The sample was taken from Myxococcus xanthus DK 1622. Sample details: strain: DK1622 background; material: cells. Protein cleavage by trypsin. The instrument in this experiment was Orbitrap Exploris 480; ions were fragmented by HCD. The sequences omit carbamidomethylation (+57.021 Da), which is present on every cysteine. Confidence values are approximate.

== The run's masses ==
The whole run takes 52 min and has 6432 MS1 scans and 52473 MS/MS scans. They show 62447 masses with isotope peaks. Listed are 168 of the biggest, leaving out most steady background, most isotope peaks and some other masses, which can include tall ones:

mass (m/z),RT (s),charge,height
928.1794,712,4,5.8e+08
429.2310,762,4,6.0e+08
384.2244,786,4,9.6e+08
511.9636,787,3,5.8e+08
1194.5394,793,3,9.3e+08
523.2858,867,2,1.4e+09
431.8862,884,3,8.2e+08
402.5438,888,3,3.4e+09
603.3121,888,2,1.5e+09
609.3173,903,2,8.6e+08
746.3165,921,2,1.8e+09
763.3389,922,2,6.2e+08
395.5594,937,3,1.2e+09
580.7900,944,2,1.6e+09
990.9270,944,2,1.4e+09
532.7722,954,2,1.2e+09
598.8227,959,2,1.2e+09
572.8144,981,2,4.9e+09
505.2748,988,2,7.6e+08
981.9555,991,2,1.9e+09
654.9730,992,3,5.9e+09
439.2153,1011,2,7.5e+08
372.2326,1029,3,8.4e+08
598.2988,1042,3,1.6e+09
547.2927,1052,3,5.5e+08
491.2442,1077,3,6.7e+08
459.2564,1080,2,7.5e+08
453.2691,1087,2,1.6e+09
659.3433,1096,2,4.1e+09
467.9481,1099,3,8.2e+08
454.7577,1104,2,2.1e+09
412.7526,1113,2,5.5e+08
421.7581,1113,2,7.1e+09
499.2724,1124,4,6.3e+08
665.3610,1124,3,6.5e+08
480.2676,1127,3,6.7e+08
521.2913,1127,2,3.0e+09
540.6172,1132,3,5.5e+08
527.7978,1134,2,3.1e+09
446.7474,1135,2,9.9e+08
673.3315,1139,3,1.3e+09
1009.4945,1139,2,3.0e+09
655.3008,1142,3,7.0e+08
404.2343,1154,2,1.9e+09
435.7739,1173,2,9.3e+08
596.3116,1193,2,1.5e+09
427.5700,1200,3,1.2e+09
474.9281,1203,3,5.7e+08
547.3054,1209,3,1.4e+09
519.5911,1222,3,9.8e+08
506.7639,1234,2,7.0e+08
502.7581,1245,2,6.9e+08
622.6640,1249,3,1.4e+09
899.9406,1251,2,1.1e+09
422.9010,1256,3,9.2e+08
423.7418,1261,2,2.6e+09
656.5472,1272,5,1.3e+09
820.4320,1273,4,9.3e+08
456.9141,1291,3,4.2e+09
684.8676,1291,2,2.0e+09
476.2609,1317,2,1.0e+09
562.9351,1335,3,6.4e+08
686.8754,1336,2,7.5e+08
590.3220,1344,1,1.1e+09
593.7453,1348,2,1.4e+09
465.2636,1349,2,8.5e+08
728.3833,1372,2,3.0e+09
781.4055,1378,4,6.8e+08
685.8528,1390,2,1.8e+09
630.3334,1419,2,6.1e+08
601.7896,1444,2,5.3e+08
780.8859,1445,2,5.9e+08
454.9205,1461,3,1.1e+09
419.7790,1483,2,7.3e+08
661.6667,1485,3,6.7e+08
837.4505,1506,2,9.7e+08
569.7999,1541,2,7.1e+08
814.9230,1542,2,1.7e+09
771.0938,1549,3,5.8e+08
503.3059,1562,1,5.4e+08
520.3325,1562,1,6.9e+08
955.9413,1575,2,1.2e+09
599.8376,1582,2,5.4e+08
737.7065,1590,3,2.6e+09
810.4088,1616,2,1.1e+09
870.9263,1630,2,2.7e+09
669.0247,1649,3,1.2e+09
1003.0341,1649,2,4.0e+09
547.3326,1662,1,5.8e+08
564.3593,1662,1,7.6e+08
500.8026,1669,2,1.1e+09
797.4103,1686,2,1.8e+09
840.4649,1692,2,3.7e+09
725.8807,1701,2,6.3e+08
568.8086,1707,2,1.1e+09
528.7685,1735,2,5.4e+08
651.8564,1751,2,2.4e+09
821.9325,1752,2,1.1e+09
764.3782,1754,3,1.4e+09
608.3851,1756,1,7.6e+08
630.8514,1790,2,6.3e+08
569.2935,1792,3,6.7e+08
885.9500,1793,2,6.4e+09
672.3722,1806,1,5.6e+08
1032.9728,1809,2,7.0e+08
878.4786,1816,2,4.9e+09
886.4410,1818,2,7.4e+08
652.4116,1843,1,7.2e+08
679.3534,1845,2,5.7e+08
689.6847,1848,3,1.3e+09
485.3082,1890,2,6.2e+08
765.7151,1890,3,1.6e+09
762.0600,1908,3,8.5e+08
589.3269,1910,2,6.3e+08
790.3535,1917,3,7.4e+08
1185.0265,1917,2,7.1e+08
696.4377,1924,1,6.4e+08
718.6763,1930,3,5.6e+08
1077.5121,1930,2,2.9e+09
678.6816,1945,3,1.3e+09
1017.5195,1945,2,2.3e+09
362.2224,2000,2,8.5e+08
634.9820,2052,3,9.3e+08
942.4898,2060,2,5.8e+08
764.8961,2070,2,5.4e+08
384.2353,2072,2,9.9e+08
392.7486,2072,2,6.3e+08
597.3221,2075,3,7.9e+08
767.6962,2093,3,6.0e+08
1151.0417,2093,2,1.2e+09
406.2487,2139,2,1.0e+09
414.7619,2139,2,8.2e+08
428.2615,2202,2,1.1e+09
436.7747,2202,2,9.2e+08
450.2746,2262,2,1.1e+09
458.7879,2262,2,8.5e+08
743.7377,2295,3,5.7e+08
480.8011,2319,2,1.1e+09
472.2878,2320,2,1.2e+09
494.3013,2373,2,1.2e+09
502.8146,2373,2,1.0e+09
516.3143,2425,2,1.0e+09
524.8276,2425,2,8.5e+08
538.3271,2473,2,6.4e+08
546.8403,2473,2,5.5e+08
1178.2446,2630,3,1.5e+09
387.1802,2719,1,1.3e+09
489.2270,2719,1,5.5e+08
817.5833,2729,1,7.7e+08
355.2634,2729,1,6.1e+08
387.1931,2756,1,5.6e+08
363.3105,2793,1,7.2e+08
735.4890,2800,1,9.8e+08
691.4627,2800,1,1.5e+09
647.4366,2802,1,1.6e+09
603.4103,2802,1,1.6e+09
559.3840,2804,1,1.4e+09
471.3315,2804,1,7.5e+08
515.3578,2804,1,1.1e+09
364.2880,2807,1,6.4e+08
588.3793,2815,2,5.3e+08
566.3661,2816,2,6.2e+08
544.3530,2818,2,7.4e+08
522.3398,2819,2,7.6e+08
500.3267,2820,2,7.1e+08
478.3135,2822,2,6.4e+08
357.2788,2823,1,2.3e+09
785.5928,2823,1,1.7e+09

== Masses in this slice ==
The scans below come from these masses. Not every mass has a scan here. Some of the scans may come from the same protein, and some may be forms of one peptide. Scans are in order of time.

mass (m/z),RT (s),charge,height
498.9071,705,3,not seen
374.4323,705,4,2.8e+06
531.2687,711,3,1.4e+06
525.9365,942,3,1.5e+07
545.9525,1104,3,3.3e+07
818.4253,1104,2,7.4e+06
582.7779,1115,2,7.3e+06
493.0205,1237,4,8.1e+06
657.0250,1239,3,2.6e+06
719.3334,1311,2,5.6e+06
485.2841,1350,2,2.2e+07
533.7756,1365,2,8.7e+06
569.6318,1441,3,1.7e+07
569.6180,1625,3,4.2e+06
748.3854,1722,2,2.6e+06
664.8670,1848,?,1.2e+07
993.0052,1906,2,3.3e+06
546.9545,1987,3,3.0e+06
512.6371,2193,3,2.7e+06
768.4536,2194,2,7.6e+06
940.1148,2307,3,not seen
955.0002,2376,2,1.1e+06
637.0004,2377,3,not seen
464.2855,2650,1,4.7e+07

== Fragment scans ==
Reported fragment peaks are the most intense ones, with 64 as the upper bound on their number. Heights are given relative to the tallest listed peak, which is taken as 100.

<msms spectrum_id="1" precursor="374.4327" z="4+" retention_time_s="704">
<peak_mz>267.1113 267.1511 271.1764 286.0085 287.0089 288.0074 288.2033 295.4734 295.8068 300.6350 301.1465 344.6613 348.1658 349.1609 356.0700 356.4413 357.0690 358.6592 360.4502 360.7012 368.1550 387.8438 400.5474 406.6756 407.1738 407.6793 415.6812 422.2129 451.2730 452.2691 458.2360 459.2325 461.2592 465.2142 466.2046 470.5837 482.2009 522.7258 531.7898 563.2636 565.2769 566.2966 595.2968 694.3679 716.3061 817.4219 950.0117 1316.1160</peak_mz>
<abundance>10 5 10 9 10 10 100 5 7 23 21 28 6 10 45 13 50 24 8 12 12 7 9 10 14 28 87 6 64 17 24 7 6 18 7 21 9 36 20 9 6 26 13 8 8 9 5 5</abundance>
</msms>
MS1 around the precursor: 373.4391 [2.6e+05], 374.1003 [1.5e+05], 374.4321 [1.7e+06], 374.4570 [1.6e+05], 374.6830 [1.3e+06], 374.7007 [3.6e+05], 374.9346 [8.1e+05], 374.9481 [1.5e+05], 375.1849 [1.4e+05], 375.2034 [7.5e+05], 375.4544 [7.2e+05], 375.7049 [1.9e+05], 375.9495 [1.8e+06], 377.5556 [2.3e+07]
Labelled peaks:
288.2033 → y2
451.2730 → y3
566.2966 → y4
422.2129 → y10^3
368.1550 → b3
482.2009 → b4
716.3061 → b6
358.6592 → b6^2
415.6812 → b7^2
465.2142 → b8^2
522.7258 → b9^2
271.1764 → y2-NH3
406.6756 → b7-H2O^2
407.1738 → b7-NH3^2
267.1113 → internal EH
349.1609 → internal HNP
466.2046 → internal HNVD
Shortlist:
1. TEHNPHNVDYLR | 99%

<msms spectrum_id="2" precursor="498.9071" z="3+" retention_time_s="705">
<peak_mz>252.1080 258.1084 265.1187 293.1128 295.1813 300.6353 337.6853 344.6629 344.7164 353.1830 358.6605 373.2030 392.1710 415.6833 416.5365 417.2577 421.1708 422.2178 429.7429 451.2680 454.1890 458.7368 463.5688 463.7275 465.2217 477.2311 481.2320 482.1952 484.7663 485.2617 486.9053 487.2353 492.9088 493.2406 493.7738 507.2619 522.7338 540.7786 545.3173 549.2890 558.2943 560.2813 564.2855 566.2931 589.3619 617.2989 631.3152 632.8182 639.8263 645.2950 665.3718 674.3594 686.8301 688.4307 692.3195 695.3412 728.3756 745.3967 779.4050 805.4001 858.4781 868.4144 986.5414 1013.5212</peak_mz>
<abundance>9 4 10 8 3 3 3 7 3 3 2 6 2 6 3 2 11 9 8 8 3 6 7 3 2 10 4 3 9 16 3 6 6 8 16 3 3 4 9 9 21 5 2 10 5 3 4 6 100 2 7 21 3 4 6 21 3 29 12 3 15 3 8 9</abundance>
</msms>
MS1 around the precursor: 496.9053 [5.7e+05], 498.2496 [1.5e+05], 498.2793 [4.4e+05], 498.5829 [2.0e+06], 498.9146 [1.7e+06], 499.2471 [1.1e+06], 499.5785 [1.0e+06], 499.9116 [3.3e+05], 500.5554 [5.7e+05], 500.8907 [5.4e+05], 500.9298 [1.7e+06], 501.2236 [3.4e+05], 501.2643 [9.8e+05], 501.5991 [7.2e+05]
Same neutral mass as scan 1, at another charge and at about the same time. The peaks in common include scan 1's b4, b6^2, b7^2, b8^2, b9^2, y3 and y4.
Labelled peaks:
451.2680 → y3
566.2931 → y4
665.3718 → y5
779.4050 → y6
458.7368 → y7^2
1013.5212 → y8
507.2619 → y8^2
564.2855 → y9^2
632.8182 → y10^2
482.1952 → b4
358.6605 → b6^2
415.6833 → b7^2
465.2217 → b8^2
522.7338 → b9^2
492.9088 → p-H2O^3
493.2406 → p-NH3^3
Shortlist:
1. TEHNPHNVDYLR | 99%

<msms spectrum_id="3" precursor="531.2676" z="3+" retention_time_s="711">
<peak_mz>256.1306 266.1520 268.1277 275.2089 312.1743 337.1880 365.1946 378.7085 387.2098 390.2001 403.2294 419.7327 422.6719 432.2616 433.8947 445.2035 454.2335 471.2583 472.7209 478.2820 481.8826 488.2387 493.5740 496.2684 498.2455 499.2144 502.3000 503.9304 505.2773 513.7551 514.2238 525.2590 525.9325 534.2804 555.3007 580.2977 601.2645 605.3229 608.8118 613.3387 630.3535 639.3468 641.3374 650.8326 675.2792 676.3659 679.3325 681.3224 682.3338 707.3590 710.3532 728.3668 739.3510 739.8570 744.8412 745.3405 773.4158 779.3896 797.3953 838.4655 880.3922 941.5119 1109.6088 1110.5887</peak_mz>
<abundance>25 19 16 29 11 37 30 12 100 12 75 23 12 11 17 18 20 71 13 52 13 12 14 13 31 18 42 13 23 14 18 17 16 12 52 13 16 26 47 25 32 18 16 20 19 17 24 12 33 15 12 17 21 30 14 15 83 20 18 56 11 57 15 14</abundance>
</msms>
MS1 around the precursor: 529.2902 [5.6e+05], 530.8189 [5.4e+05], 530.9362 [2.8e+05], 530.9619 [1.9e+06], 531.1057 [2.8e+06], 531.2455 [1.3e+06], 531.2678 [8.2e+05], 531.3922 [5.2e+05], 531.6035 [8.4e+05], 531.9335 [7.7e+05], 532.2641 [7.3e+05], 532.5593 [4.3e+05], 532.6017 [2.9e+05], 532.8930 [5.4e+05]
Labelled peaks:
403.2294 → y4
502.3000 → y5
630.3535 → y6
498.2455 → y13^3
365.1946 → b3
478.2820 → b4
641.3374 → b5
728.3668 → b6
613.3387 → y6-NH3
312.1743 → b5-H2O^2
710.3532 → b6-H2O
797.3953 → b7-H2O
472.7209 → b8-H2O^2
525.2590 → p-H2O^3
Shortlist:
1. VHQIYSSM[Oxidation]QVGQAK | 99%

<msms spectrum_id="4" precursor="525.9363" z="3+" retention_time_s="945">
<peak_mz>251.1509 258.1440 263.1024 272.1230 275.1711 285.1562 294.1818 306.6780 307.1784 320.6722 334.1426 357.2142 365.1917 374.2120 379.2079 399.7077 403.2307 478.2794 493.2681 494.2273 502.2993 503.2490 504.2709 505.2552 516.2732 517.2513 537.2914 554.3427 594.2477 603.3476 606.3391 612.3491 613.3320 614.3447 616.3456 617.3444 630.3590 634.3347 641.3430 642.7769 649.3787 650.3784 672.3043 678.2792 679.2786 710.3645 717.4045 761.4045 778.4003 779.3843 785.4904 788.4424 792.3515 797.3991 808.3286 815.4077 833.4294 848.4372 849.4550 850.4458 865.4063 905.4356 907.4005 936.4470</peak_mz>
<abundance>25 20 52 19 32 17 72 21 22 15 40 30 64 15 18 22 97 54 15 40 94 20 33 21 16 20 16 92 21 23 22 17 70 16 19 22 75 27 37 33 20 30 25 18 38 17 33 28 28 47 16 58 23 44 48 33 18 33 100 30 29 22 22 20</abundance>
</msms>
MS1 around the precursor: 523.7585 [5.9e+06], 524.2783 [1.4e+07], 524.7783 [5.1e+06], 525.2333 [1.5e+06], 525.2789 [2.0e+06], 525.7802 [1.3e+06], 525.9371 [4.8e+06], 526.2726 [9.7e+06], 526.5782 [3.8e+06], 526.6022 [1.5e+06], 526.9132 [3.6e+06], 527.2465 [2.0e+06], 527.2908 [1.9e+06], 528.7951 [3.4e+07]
Against scan 3, this peptide measures about 15.99 Da lighter. Recurring here: that scan's b3, b4, b5, y4, y5 and y6.
Labelled peaks:
403.2307 → y4
502.2993 → y5
630.3590 → y6
761.4045 → y7
848.4372 → y8
365.1917 → b3
478.2794 → b4
641.3430 → b5
815.4077 → b7
613.3320 → y6-NH3
710.3645 → b6-H2O
797.3991 → b7-H2O
285.1562 → internal QVG
379.2079 → internal HQI
Shortlist:
1. VHQIYSSMQVGQAK | 99%

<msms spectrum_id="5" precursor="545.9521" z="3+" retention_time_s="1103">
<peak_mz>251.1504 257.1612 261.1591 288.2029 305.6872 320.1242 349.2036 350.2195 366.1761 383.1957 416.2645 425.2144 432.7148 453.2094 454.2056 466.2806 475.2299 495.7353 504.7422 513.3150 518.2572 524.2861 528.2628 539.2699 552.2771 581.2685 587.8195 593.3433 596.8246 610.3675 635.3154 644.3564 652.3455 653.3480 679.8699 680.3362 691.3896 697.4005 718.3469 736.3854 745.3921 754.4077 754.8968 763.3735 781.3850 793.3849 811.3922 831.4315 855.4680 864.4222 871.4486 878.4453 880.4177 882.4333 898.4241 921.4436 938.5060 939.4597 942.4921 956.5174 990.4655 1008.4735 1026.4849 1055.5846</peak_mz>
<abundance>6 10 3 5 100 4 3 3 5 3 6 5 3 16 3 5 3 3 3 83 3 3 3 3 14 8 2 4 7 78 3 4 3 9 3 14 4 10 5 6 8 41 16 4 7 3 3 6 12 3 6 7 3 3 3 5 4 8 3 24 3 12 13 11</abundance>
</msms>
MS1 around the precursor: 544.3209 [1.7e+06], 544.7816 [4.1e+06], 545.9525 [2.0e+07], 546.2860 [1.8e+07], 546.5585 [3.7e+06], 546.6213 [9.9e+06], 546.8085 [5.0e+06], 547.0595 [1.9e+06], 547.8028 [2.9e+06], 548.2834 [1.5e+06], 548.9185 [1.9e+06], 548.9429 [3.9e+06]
Labelled peaks:
288.2029 → y2
416.2645 → y3
513.3150 → y4
257.1612 → y4^2
610.3675 → y5
305.6872 → y5^2
697.4005 → y6
349.2036 → y6^2
855.4680 → y8
956.5174 → y9
1055.5846 → y10
596.8246 → y11^2
581.2685 → b6
680.3362 → b7
781.3850 → b8
882.4333 → b9
939.4597 → b10
1026.4849 → b11
593.3433 → y5-NH3
938.5060 → y9-H2O
587.8195 → y11-H2O^2
644.3564 → y12-H2O^2
745.3921 → y14-H2O^2
763.3735 → b8-H2O
864.4222 → b9-H2O
432.7148 → b9-H2O^2
921.4436 → b10-H2O
1008.4735 → b11-H2O
504.7422 → b11-H2O^2
652.3455 → a7
251.1504 → internal LH
350.2195 → internal LHV
366.1761 → internal DLH
453.2094 → internal SDLH
Shortlist:
1. GASDLHVTTGSPPQLR | 99%

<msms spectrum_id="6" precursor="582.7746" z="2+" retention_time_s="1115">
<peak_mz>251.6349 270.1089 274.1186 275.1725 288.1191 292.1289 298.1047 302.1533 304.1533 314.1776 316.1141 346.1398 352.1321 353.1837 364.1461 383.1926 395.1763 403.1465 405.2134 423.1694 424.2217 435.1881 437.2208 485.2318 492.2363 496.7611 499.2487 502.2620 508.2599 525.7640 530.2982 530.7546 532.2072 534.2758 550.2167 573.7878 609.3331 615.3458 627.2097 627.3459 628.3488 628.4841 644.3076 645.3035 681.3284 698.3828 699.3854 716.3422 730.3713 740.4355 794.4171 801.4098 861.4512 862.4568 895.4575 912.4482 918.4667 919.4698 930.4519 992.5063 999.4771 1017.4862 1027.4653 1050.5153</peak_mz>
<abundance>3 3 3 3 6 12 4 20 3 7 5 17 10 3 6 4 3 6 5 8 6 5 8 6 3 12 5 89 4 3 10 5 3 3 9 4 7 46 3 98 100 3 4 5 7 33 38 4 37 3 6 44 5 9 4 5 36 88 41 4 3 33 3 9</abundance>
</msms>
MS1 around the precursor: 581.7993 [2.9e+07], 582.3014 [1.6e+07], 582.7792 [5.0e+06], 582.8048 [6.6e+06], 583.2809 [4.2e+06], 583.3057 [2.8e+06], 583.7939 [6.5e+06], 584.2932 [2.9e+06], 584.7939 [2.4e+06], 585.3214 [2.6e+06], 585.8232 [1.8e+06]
Labelled peaks:
405.2134 → y3
502.2620 → y4
615.3458 → y5
730.3713 → y6
801.4098 → y7
930.4519 → y8
1017.4862 → y9
364.1461 → b3
435.1881 → b4
550.2167 → b5
485.2318 → y4-NH3
912.4482 → y8-H2O
999.4771 → y9-H2O
346.1398 → b3-H2O
532.2072 → b5-H2O
270.1089 → internal SEA-H2O
288.1191 → internal SEA
298.1047 → internal EAD-H2O
316.1141 → internal EAD
403.1465 → internal SEAD
Shortlist:
1. FSEADIPTER | 90%

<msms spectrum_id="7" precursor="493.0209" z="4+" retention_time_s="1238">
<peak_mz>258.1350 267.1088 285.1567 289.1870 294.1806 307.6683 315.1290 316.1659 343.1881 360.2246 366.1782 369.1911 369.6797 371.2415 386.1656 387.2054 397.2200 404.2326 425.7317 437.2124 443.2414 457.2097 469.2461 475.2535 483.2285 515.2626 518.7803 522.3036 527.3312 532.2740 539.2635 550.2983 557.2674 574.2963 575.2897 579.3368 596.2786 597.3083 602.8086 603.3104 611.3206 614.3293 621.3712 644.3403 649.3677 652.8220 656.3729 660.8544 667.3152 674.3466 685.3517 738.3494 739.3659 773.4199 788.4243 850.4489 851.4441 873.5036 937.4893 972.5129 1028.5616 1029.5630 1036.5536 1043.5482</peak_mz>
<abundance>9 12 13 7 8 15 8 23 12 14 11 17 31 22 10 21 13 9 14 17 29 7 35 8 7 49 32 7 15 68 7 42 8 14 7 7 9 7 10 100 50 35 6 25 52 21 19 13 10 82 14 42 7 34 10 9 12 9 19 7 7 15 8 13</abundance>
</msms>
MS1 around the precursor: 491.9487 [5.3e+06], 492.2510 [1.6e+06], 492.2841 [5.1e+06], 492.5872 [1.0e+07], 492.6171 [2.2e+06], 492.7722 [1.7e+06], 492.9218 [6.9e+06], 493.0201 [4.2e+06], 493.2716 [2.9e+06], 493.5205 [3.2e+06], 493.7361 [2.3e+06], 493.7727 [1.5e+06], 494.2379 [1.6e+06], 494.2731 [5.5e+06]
Labelled peaks:
371.2415 → y3
527.3312 → y5
656.3729 → y6
397.2200 → y7^2
850.4489 → y8
425.7317 → y8^2
937.4893 → y9
469.2461 → y9^2
1036.5536 → y10
518.7803 → y10^2
611.3206 → y12^2
660.8544 → y13^2
267.1088 → b2
366.1782 → b3
437.2124 → b4
550.2983 → b5
649.3677 → b6
574.2963 → y11-NH3^2
602.8086 → y12-NH3^2
522.3036 → a5
621.3712 → a6
285.1567 → internal VGQ
Shortlist:
1. EHVALVVGQVSGHEGVPVR | 99%
Likely interfering peptide: STPFAAQVAAGDAAAK, charge 3, m/z 492.59; its peaks: y3 289.1870, y4 360.2246, y5 475.2535, y6 532.2740, y7 603.3104, y8 674.3466, y9 773.4199, y11 972.5129, y12 1043.5482

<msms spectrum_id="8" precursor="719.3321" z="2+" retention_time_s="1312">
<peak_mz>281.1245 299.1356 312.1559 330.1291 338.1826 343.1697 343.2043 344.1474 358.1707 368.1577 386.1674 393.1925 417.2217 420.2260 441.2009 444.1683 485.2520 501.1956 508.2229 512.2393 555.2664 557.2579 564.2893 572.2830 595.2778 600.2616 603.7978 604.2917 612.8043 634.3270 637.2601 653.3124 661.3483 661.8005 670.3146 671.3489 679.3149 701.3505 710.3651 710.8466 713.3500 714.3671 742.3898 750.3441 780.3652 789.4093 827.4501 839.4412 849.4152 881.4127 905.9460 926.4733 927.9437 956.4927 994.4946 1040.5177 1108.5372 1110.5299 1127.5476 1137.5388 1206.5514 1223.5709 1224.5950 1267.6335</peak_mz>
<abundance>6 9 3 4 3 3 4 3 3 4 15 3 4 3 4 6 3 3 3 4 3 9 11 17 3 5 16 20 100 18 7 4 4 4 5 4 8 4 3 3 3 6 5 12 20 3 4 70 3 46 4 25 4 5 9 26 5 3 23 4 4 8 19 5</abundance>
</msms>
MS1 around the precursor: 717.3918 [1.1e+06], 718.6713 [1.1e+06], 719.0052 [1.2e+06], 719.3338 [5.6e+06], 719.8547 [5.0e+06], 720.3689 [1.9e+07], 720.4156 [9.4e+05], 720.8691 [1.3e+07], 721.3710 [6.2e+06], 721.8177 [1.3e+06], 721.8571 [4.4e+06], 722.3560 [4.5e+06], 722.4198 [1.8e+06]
Labelled peaks:
417.2217 → y3
564.2893 → y4
679.3149 → y5
780.3652 → y6
881.4127 → y7
994.4946 → y8
1108.5372 → y9
1223.5709 → y10
330.1291 → b3
444.1683 → b4
557.2579 → b5
1206.5514 → y10-NH3
653.3124 → y11-NH3^2
Shortlist:
1. DVDNLTTDFNQR | 99%
Likely interfering peptide: VDPSNSPAVSFYR, charge 2, m/z 719.85; its peaks: b3 312.1559, y2 338.1826, y3 485.2520, y4 572.2830, b6 600.2616, y5 671.3489, y6 742.3898, y7 839.4412, y8 926.4733, y9 1040.5177, y10 1127.5476, y11 1224.5950

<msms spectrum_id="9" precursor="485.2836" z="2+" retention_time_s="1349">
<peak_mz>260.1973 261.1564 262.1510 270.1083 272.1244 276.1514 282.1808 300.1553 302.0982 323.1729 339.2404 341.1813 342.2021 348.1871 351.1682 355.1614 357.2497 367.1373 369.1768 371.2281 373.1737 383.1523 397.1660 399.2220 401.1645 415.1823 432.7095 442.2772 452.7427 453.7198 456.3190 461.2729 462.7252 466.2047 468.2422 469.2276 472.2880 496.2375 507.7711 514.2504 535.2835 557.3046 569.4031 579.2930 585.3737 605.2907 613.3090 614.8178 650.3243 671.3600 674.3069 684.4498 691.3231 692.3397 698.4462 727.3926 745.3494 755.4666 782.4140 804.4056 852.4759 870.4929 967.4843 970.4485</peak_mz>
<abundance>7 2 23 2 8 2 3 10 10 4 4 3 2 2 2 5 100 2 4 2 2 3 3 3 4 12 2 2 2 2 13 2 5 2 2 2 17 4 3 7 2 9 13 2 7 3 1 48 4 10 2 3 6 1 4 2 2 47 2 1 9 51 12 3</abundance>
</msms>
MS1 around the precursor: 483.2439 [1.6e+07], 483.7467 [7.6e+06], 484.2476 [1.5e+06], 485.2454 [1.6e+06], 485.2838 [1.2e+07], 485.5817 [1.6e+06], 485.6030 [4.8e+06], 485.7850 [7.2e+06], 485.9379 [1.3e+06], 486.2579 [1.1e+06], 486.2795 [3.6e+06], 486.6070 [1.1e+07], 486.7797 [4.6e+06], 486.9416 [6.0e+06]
Labelled peaks:
260.1973 → y2
357.2497 → y3
456.3190 → y4
569.4031 → y5
698.4462 → y6
755.4666 → y7
870.4929 → y8
272.1244 → b3
401.1645 → b4
514.2504 → b5
339.2404 → y3-H2O
852.4759 → y8-H2O
383.1523 → b4-H2O
496.2375 → b5-H2O
373.1737 → a4
300.1553 → internal GEL
302.0982 → internal DGE
342.2021 → internal ELV
399.2220 → internal GELV
415.1823 → internal DGEL
Shortlist:
1. VDGELVPLK | 99%

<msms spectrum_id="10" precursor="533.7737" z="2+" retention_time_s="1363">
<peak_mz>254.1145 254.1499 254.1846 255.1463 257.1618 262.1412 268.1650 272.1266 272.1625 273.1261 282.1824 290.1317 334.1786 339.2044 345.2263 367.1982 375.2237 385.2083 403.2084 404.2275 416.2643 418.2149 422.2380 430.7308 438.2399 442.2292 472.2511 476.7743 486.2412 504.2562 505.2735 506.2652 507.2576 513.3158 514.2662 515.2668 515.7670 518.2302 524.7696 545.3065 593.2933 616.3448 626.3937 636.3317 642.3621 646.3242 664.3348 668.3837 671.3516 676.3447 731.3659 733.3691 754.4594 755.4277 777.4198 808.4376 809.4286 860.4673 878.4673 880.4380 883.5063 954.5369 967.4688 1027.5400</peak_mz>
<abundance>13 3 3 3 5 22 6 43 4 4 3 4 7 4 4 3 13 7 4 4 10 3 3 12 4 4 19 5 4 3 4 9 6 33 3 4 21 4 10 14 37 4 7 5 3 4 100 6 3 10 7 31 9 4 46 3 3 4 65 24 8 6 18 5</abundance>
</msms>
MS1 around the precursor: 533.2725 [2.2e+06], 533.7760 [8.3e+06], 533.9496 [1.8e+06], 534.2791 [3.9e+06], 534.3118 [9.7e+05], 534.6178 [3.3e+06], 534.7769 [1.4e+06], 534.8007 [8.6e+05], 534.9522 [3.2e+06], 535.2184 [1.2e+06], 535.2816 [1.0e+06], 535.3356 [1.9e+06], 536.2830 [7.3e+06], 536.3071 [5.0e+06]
Labelled peaks:
262.1412 → y2
375.2237 → y3
506.2652 → y4
593.2933 → y5
664.3348 → y6
777.4198 → y7
878.4673 → y8
290.1317 → b3
646.3242 → y6-H2O
430.7308 → y8-H2O^2
272.1266 → b3-H2O
385.2083 → b4-H2O
524.7696 → p-H2O^2
254.1499 → internal LAS-H2O
272.1625 → internal LAS
Shortlist:
1. STTLASMIDK | 99%

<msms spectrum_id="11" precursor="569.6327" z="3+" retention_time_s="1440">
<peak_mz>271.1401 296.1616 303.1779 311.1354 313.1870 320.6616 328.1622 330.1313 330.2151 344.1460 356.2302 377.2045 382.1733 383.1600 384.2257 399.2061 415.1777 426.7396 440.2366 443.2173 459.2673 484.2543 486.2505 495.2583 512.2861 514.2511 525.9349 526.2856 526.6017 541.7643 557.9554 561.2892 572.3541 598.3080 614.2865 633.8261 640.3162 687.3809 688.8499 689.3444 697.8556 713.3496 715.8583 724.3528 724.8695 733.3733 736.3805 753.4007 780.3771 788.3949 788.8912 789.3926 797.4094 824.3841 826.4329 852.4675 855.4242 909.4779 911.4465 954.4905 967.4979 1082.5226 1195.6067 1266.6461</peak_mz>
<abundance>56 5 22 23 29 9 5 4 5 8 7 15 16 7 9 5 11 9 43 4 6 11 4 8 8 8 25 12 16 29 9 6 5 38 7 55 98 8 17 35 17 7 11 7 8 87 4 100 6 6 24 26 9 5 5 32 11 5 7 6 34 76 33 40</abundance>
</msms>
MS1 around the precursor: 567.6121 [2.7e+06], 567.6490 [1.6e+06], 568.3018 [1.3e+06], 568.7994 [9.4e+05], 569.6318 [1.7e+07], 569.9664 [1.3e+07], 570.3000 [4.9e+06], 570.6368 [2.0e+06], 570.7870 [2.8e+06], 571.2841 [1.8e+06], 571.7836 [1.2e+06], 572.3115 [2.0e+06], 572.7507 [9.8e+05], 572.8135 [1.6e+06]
Labelled peaks:
303.1779 → y2
440.2366 → y3
640.3162 → y5
320.6616 → y5^2
753.4007 → y6
377.2045 → y6^2
852.4675 → y7
426.7396 → y7^2
967.4979 → y8
484.2543 → y8^2
1082.5226 → y9
541.7643 → y9^2
1195.6067 → y10
598.3080 → y10^2
1266.6461 → y11
633.8261 → y11^2
697.8556 → y12^2
733.3733 → y13^2
797.4094 → y14^2
313.1870 → b3
512.2861 → b5
855.4242 → b8
954.4905 → b9
736.3805 → y6-NH3
688.8499 → y12-H2O^2
689.3444 → y12-NH3^2
788.3949 → y14-H2O^2
788.8912 → y14-NH3^2
296.1616 → b3-NH3
495.2583 → b5-NH3
271.1401 → internal AQA
328.1622 → internal QAQ
330.1313 → internal DDV
344.1460 → internal LDD
384.2257 → internal AQAL
443.2173 → internal LDDV
789.3926 → y14-NH3^2 isotope
Shortlist:
1. LQAQALDDVLAEHQR | 99%

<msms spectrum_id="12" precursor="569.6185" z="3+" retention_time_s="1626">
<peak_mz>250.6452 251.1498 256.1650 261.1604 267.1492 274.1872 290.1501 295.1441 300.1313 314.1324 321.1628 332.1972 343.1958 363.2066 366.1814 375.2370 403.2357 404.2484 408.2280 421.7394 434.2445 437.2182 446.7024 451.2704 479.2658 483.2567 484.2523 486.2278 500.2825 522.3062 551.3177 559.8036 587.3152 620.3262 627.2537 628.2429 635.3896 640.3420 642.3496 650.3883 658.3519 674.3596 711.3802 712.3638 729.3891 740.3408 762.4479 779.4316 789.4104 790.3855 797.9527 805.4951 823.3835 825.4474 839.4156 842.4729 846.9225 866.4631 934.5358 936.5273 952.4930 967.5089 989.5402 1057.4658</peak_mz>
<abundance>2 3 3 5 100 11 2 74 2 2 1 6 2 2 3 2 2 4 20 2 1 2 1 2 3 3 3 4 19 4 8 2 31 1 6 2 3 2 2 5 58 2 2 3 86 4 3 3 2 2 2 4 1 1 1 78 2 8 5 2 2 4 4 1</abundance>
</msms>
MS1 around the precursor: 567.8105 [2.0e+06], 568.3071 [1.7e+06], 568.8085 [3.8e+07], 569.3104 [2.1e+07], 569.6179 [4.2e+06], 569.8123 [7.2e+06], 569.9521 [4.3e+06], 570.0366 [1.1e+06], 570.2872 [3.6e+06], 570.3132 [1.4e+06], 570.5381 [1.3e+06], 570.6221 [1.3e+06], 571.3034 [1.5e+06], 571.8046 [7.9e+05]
Labelled peaks:
404.2484 → y4
551.3177 → y5
650.3883 → y6
779.4316 → y7
866.4631 → y8
967.5089 → y9
484.2523 → y9^2
251.1498 → b2
627.2537 → b5
314.1324 → b5^2
740.3408 → b6
1057.4658 → b9
823.3835 → b7-H2O
Shortlist:
1. IHSECLTSEVFGSLK | 90%
Likely interfering peptide: FFLAASPEVR, charge 2, m/z 568.81; its peaks: y2 274.1872, b2 295.1441, b3 408.2280, b4 479.2658, y4 500.2825, y5 587.3152, y6 658.3519, y7 729.3891, y8 842.4729, y9 989.5402

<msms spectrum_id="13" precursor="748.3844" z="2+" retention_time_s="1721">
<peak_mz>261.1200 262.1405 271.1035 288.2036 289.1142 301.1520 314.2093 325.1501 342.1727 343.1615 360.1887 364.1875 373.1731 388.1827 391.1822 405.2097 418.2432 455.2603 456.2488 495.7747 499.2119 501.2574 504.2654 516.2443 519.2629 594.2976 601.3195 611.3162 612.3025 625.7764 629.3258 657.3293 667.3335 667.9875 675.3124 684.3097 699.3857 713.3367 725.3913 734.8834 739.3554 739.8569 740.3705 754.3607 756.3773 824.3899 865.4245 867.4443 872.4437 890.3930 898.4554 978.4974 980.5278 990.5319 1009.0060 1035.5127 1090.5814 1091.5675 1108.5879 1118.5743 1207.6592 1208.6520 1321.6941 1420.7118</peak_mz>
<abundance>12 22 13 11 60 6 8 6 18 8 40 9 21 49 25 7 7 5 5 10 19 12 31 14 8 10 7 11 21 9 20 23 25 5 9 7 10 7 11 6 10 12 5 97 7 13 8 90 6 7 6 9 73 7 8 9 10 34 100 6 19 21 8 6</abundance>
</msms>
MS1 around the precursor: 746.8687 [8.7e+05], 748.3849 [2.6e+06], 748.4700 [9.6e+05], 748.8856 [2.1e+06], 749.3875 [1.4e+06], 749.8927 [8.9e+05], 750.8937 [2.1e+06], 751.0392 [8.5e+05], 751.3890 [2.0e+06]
Labelled peaks:
262.1405 → y2
391.1822 → y3
504.2654 → y4
667.3335 → y5
754.3607 → y6
867.4443 → y7
980.5278 → y8
1108.5879 → y9
1207.6592 → y10
1321.6941 → y11
289.1142 → b3
388.1827 → b4
516.2443 → b5
629.3258 → b6
373.1731 → y3-H2O
1090.5814 → y9-H2O
1091.5675 → y9-NH3
271.1035 → b3-H2O
499.2119 → b5-NH3
611.3162 → b6-H2O
612.3025 → b6-NH3
261.1200 → a3
360.1887 → a4
301.1520 → internal SNV
314.2093 → internal LIS
364.1875 → internal ISY
455.2603 → internal NVQL
1208.6520 → y10 isotope
Shortlist:
1. SSNVQLISYIEDK | 99%

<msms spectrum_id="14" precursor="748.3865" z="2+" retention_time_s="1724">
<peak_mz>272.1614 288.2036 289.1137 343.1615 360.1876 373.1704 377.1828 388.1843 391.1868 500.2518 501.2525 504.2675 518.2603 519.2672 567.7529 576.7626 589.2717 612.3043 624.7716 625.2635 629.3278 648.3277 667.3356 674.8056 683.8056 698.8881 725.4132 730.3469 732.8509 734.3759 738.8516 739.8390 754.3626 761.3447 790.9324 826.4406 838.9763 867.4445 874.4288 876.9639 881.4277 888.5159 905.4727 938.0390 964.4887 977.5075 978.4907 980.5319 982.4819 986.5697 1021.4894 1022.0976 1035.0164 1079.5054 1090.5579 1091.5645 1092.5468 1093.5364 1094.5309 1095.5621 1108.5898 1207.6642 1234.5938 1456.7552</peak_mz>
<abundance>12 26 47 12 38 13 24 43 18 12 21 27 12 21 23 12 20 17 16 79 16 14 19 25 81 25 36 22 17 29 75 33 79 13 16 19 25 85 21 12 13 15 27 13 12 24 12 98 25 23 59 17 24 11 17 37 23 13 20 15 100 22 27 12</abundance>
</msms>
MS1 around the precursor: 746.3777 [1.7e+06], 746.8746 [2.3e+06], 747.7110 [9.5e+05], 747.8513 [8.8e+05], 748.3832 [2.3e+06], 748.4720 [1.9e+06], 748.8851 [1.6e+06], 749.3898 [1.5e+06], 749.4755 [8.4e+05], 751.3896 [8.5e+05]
Same precursor as scan 13 and at about the same time. Shared peaks include scan 13's y3, y4, y5, y6, y7, y8, y9 and y10.
Labelled peaks:
391.1868 → y3
504.2675 → y4
667.3356 → y5
754.3626 → y6
867.4445 → y7
980.5319 → y8
1108.5898 → y9
1207.6642 → y10
289.1137 → b3
388.1843 → b4
629.3278 → b6
373.1704 → y3-H2O
1091.5645 → y9-NH3
612.3043 → b6-NH3
360.1876 → a4
Shortlist:
1. SSNVQLISYIEDK | 99%

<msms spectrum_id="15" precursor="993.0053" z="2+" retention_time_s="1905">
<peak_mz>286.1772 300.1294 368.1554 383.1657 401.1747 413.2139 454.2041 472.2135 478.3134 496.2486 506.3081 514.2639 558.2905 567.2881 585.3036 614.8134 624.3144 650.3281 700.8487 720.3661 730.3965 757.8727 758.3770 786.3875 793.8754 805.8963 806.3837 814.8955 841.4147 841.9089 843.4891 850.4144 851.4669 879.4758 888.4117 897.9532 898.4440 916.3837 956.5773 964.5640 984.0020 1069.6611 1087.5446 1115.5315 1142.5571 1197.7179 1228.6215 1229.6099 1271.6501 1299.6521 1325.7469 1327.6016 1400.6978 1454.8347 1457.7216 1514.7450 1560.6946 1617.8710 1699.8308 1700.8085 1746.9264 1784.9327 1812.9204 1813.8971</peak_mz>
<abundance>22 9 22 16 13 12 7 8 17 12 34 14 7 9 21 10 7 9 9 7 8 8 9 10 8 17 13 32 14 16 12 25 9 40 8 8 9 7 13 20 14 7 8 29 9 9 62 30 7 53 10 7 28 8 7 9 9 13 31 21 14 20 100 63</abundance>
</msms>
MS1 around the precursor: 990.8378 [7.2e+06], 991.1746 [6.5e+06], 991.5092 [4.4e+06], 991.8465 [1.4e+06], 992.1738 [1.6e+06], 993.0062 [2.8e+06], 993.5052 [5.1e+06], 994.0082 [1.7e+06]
Labelled peaks:
286.1772 → y3
585.3036 → y8
888.4117 → b8
1115.5315 → b10
1228.6215 → b11
614.8134 → b11^2
1299.6521 → b12
650.3281 → b12^2
1400.6978 → b13
700.8487 → b13^2
1457.7216 → b14
1514.7450 → b15
757.8727 → b15^2
786.3875 → b16^2
814.8955 → b17^2
1699.8308 → b18
850.4144 → b18^2
1812.9204 → b19
720.3661 → b14-H2O^2
805.8963 → b17-H2O^2
806.3837 → b17-NH3^2
841.4147 → b18-H2O^2
841.9089 → b18-NH3^2
897.9532 → b19-H2O^2
898.4440 → b19-NH3^2
1087.5446 → a10
1271.6501 → a12
984.0020 → p-H2O^2
758.3770 → b15^2 isotope
Shortlist:
1. SSDAEELRNILATGGGGALPG | 99%

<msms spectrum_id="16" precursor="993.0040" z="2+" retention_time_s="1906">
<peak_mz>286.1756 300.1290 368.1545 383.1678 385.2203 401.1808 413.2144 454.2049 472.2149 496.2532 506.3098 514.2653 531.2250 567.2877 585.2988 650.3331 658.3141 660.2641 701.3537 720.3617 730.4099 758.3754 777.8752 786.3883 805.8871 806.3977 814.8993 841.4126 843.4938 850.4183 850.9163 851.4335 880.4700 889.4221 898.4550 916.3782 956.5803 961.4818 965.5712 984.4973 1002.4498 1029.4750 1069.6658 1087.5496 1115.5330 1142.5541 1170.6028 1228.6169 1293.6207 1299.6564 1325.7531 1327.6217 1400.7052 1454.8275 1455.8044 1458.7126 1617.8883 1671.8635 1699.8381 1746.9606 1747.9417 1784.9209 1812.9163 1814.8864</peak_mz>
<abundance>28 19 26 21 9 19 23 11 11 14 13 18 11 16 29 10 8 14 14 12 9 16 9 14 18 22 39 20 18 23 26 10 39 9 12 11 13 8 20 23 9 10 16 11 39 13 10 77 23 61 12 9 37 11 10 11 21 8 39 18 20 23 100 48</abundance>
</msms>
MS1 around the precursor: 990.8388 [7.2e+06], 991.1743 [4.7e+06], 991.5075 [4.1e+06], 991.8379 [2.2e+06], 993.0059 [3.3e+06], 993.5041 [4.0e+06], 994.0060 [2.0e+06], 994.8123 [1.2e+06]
The same precursor as scan 15 and at about the same time. Shared peaks include scan 15's b13, b16^2, b17^2, b18, b18^2, b19, y3 and y8.
Labelled peaks:
286.1756 → y3
585.2988 → y8
1002.4498 → b9
1115.5330 → b10
1228.6169 → b11
1299.6564 → b12
650.3331 → b12^2
1400.7052 → b13
786.3883 → b16^2
814.8993 → b17^2
1699.8381 → b18
850.4183 → b18^2
1812.9163 → b19
720.3617 → b14-H2O^2
777.8752 → b16-NH3^2
805.8871 → b17-H2O^2
841.4126 → b18-H2O^2
898.4550 → b19-NH3^2
1784.9209 → a19
984.4973 → p-NH3^2
850.9163 → b18^2 isotope
Shortlist:
1. SSDAEELRNILATGGGGALPG | 90%

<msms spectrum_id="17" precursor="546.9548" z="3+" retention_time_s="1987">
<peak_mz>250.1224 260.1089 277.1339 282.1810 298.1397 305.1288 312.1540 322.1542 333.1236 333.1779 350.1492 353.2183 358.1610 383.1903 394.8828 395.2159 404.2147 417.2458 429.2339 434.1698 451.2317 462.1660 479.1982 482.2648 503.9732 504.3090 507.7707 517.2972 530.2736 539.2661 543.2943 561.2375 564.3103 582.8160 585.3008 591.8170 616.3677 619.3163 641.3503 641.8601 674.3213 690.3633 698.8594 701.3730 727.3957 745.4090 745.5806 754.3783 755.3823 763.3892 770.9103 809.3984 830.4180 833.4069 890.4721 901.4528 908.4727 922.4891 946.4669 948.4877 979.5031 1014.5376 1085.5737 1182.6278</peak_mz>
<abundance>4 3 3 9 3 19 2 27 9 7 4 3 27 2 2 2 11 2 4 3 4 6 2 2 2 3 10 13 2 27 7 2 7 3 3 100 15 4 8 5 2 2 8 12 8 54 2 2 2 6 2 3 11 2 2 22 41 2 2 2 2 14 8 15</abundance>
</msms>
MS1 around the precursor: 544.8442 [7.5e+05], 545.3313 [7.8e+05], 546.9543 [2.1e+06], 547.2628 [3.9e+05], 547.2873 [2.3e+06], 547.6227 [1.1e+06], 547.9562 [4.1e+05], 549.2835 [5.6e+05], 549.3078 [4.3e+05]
Labelled peaks:
417.2458 → y3
564.3103 → y4
701.3730 → y5
830.4180 → y6
901.4528 → y7
451.2317 → y7^2
1014.5376 → y8
507.7707 → y8^2
1085.5737 → y9
543.2943 → y9^2
1182.6278 → y10
591.8170 → y10^2
641.3503 → y11^2
698.8594 → y12^2
763.3892 → y13^2
358.1610 → b3
582.8160 → y10-H2O^2
754.3783 → y13-H2O^2
282.1810 → internal PAL
312.1540 → internal DVP
353.2183 → internal PALA
383.1903 → internal DVPA
482.2648 → internal PALAE
619.3163 → internal PALAEH
Shortlist:
1. LEDVPALAEHFLER | 99%

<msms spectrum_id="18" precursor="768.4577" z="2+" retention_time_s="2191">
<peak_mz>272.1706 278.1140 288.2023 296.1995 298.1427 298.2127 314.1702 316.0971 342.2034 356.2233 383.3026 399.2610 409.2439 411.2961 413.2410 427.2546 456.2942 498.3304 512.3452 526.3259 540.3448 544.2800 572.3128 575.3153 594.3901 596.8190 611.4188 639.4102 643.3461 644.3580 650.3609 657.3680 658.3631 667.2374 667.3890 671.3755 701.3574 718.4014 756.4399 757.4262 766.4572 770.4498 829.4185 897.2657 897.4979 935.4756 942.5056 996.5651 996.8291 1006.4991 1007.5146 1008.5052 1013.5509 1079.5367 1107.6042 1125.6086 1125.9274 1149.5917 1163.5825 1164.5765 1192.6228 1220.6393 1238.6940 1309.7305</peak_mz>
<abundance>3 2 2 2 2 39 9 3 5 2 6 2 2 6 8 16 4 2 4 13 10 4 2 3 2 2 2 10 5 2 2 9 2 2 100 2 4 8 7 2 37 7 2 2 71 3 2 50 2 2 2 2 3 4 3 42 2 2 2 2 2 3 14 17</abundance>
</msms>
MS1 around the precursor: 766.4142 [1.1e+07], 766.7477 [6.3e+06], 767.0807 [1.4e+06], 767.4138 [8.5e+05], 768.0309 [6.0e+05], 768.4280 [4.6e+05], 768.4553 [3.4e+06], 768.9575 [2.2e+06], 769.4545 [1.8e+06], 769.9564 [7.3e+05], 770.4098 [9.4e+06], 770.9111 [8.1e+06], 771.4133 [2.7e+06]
Labelled peaks:
288.2023 → y2
456.2942 → y4
667.3890 → y6
766.4572 → y7
897.4979 → y8
996.5651 → y9
1125.6086 → y10
1238.6940 → y11
1309.7305 → y12
298.2127 → b3
411.2961 → b4
540.3448 → b5
639.4102 → b6
770.4498 → b7
650.3609 → y6-NH3
1107.6042 → y10-H2O
383.3026 → a4
512.3452 → a5
314.1702 → internal ALE
342.2034 → internal LEV
413.2410 → internal ALEV
427.2546 → internal LALE
Shortlist:
1. ILALEVMVPNPAIR | 90%

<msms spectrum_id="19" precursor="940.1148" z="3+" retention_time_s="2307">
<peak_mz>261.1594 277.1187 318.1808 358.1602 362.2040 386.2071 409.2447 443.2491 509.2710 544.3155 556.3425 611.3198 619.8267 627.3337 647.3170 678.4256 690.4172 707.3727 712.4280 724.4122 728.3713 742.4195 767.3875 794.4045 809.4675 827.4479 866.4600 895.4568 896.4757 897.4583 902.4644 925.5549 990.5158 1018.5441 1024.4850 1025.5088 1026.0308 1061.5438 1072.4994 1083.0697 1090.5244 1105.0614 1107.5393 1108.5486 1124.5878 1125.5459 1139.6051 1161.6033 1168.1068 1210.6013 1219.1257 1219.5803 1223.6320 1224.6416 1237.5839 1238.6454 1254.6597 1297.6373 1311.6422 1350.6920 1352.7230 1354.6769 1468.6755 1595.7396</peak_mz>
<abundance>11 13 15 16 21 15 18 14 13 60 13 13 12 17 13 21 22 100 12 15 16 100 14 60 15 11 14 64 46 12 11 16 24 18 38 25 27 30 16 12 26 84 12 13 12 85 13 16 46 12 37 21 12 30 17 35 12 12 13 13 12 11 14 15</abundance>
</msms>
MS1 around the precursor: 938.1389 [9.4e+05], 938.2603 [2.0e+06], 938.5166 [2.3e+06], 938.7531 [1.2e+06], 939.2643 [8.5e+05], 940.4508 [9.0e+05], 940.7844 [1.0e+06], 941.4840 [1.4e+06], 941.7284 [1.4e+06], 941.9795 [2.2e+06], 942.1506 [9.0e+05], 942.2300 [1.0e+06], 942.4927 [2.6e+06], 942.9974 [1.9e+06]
Labelled peaks:
362.2040 → y3
509.2710 → y4
707.3727 → y6
794.4045 → y7
895.4568 → y8
1024.4850 → y9
1125.5459 → y10
1468.6755 → y13
318.1808 → b3
1237.5839 → b12
1107.5393 → y10-H2O
1072.4994 → b11-H2O
1219.5803 → b12-H2O
358.1602 → internal IDE
1108.5486 → y10-H2O isotope
Shortlist:
1. GLFEEADGGTLFIDEVTETSPTFQSK | 90%

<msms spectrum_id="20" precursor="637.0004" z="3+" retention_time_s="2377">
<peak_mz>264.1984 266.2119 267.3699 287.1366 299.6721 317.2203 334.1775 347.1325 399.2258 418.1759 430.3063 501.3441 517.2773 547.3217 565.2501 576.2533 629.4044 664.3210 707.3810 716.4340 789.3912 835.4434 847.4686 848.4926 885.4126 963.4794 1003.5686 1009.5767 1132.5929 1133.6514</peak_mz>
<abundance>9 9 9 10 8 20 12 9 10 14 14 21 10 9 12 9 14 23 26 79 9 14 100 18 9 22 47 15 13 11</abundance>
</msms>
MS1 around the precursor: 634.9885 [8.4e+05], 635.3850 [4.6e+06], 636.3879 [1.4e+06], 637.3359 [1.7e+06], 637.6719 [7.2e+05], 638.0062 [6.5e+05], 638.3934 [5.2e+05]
Labelled peaks:
317.2203 → y3
430.3063 → y4
501.3441 → y5
629.4044 → y6
716.4340 → y7
847.4686 → y8
1003.5686 → y10
1132.5929 → y11
418.1759 → b4
565.2501 → b5
664.3210 → b6
963.4794 → b9
287.1366 → internal SQA
334.1775 → internal SFV
399.2258 → internal VLEG
Shortlist:
1. AQMSFVLEGVMSQALVAK | 99%

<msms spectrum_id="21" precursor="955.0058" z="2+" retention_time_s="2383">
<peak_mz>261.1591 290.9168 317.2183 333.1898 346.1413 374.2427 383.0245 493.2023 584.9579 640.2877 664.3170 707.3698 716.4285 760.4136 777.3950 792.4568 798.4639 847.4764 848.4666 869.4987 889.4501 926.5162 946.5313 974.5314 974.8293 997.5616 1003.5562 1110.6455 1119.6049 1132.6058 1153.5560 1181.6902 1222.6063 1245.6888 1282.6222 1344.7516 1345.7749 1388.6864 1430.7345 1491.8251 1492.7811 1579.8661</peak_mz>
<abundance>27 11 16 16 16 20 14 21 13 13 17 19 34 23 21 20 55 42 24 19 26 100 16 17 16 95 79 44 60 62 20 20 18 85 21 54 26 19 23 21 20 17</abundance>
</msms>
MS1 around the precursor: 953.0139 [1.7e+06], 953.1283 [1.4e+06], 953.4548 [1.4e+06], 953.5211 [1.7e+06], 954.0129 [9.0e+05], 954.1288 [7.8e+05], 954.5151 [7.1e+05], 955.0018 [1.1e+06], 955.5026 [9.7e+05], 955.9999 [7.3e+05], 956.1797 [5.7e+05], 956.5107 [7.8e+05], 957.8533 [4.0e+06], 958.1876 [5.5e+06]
The same neutral mass as scan 20, at another charge and at about the same time. Shared peaks include scan 20's b6, y3, y7, y8, y10 and y11.
Labelled peaks:
317.2183 → y3
716.4285 → y7
847.4764 → y8
946.5313 → y9
1003.5562 → y10
1132.6058 → y11
1245.6888 → y12
1344.7516 → y13
1491.8251 → y14
664.3170 → b6
777.3950 → b7
Shortlist:
1. AQMSFVLEGVMSQALVAK | 90%

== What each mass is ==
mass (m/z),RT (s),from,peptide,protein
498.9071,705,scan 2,TEHNPHNVDYLR,ribA
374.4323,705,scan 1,TEHNPHNVDYLR,ribA
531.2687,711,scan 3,VHQIYSSM[Oxidation]QVGQAK,pilT
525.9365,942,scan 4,VHQIYSSMQVGQAK,pilT
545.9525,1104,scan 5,GASDLHVTTGSPPQLR,pilT
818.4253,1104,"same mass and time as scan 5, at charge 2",GASDLHVTTGSPPQLR,pilT
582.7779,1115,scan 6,FSEADIPTER,ribA
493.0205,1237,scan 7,EHVALVVGQVSGHEGVPVR,ribA
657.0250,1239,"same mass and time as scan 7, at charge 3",EHVALVVGQVSGHEGVPVR,ribA
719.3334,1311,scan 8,DVDNLTTDFNQR,nla19
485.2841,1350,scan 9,VDGELVPLK,pilT
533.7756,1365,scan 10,STTLASMIDK,pilT
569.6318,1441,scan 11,LQAQALDDVLAEHQR,Conserved domain protein (Q1D4Q4)
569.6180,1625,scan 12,IHSECLTSEVFGSLK,ribA
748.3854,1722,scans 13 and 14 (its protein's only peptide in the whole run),SSNVQLISYIEDK,General secretion pathway protein M (Q1D9F1) (rests on one peptide)
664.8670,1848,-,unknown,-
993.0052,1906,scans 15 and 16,SSDAEELRNILATGGGGALPG,pilT
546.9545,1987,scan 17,LEDVPALAEHFLER,nla19
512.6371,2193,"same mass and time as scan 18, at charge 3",ILALEVMVPNPAIR,pilT
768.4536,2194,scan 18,ILALEVMVPNPAIR,pilT
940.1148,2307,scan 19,GLFEEADGGTLFIDEVTETSPTFQSK,nla19
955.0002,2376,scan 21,AQMSFVLEGVMSQALVAK,pilT
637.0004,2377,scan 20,AQMSFVLEGVMSQALVAK,pilT
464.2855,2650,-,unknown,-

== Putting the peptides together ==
- Scans 1, 2, 6, 7 and 12: 4 peptides of GTP cyclohydrolase-2 (ribA, Q1D4N5). These scans cover residues 22-31, 47-80 and 189-200 of its 224 residues.
- Scans 3, 4, 5, 9, 10, 15, 16, 18, 20 and 21: 7 peptides of PilT (pilT, Q6LE25). These scans cover residues 15-39, 138-147, 255-272, 279-292, 300-313 and 341-361 of its 372 residues.
- Scans 8, 17 and 19: 3 peptides of Sigma-54 dependent DNA-binding response regulator Nla19 (nla19, Q1DDD5). These scans cover residues 134-145, 237-262 and 326-339 of its 482 residues.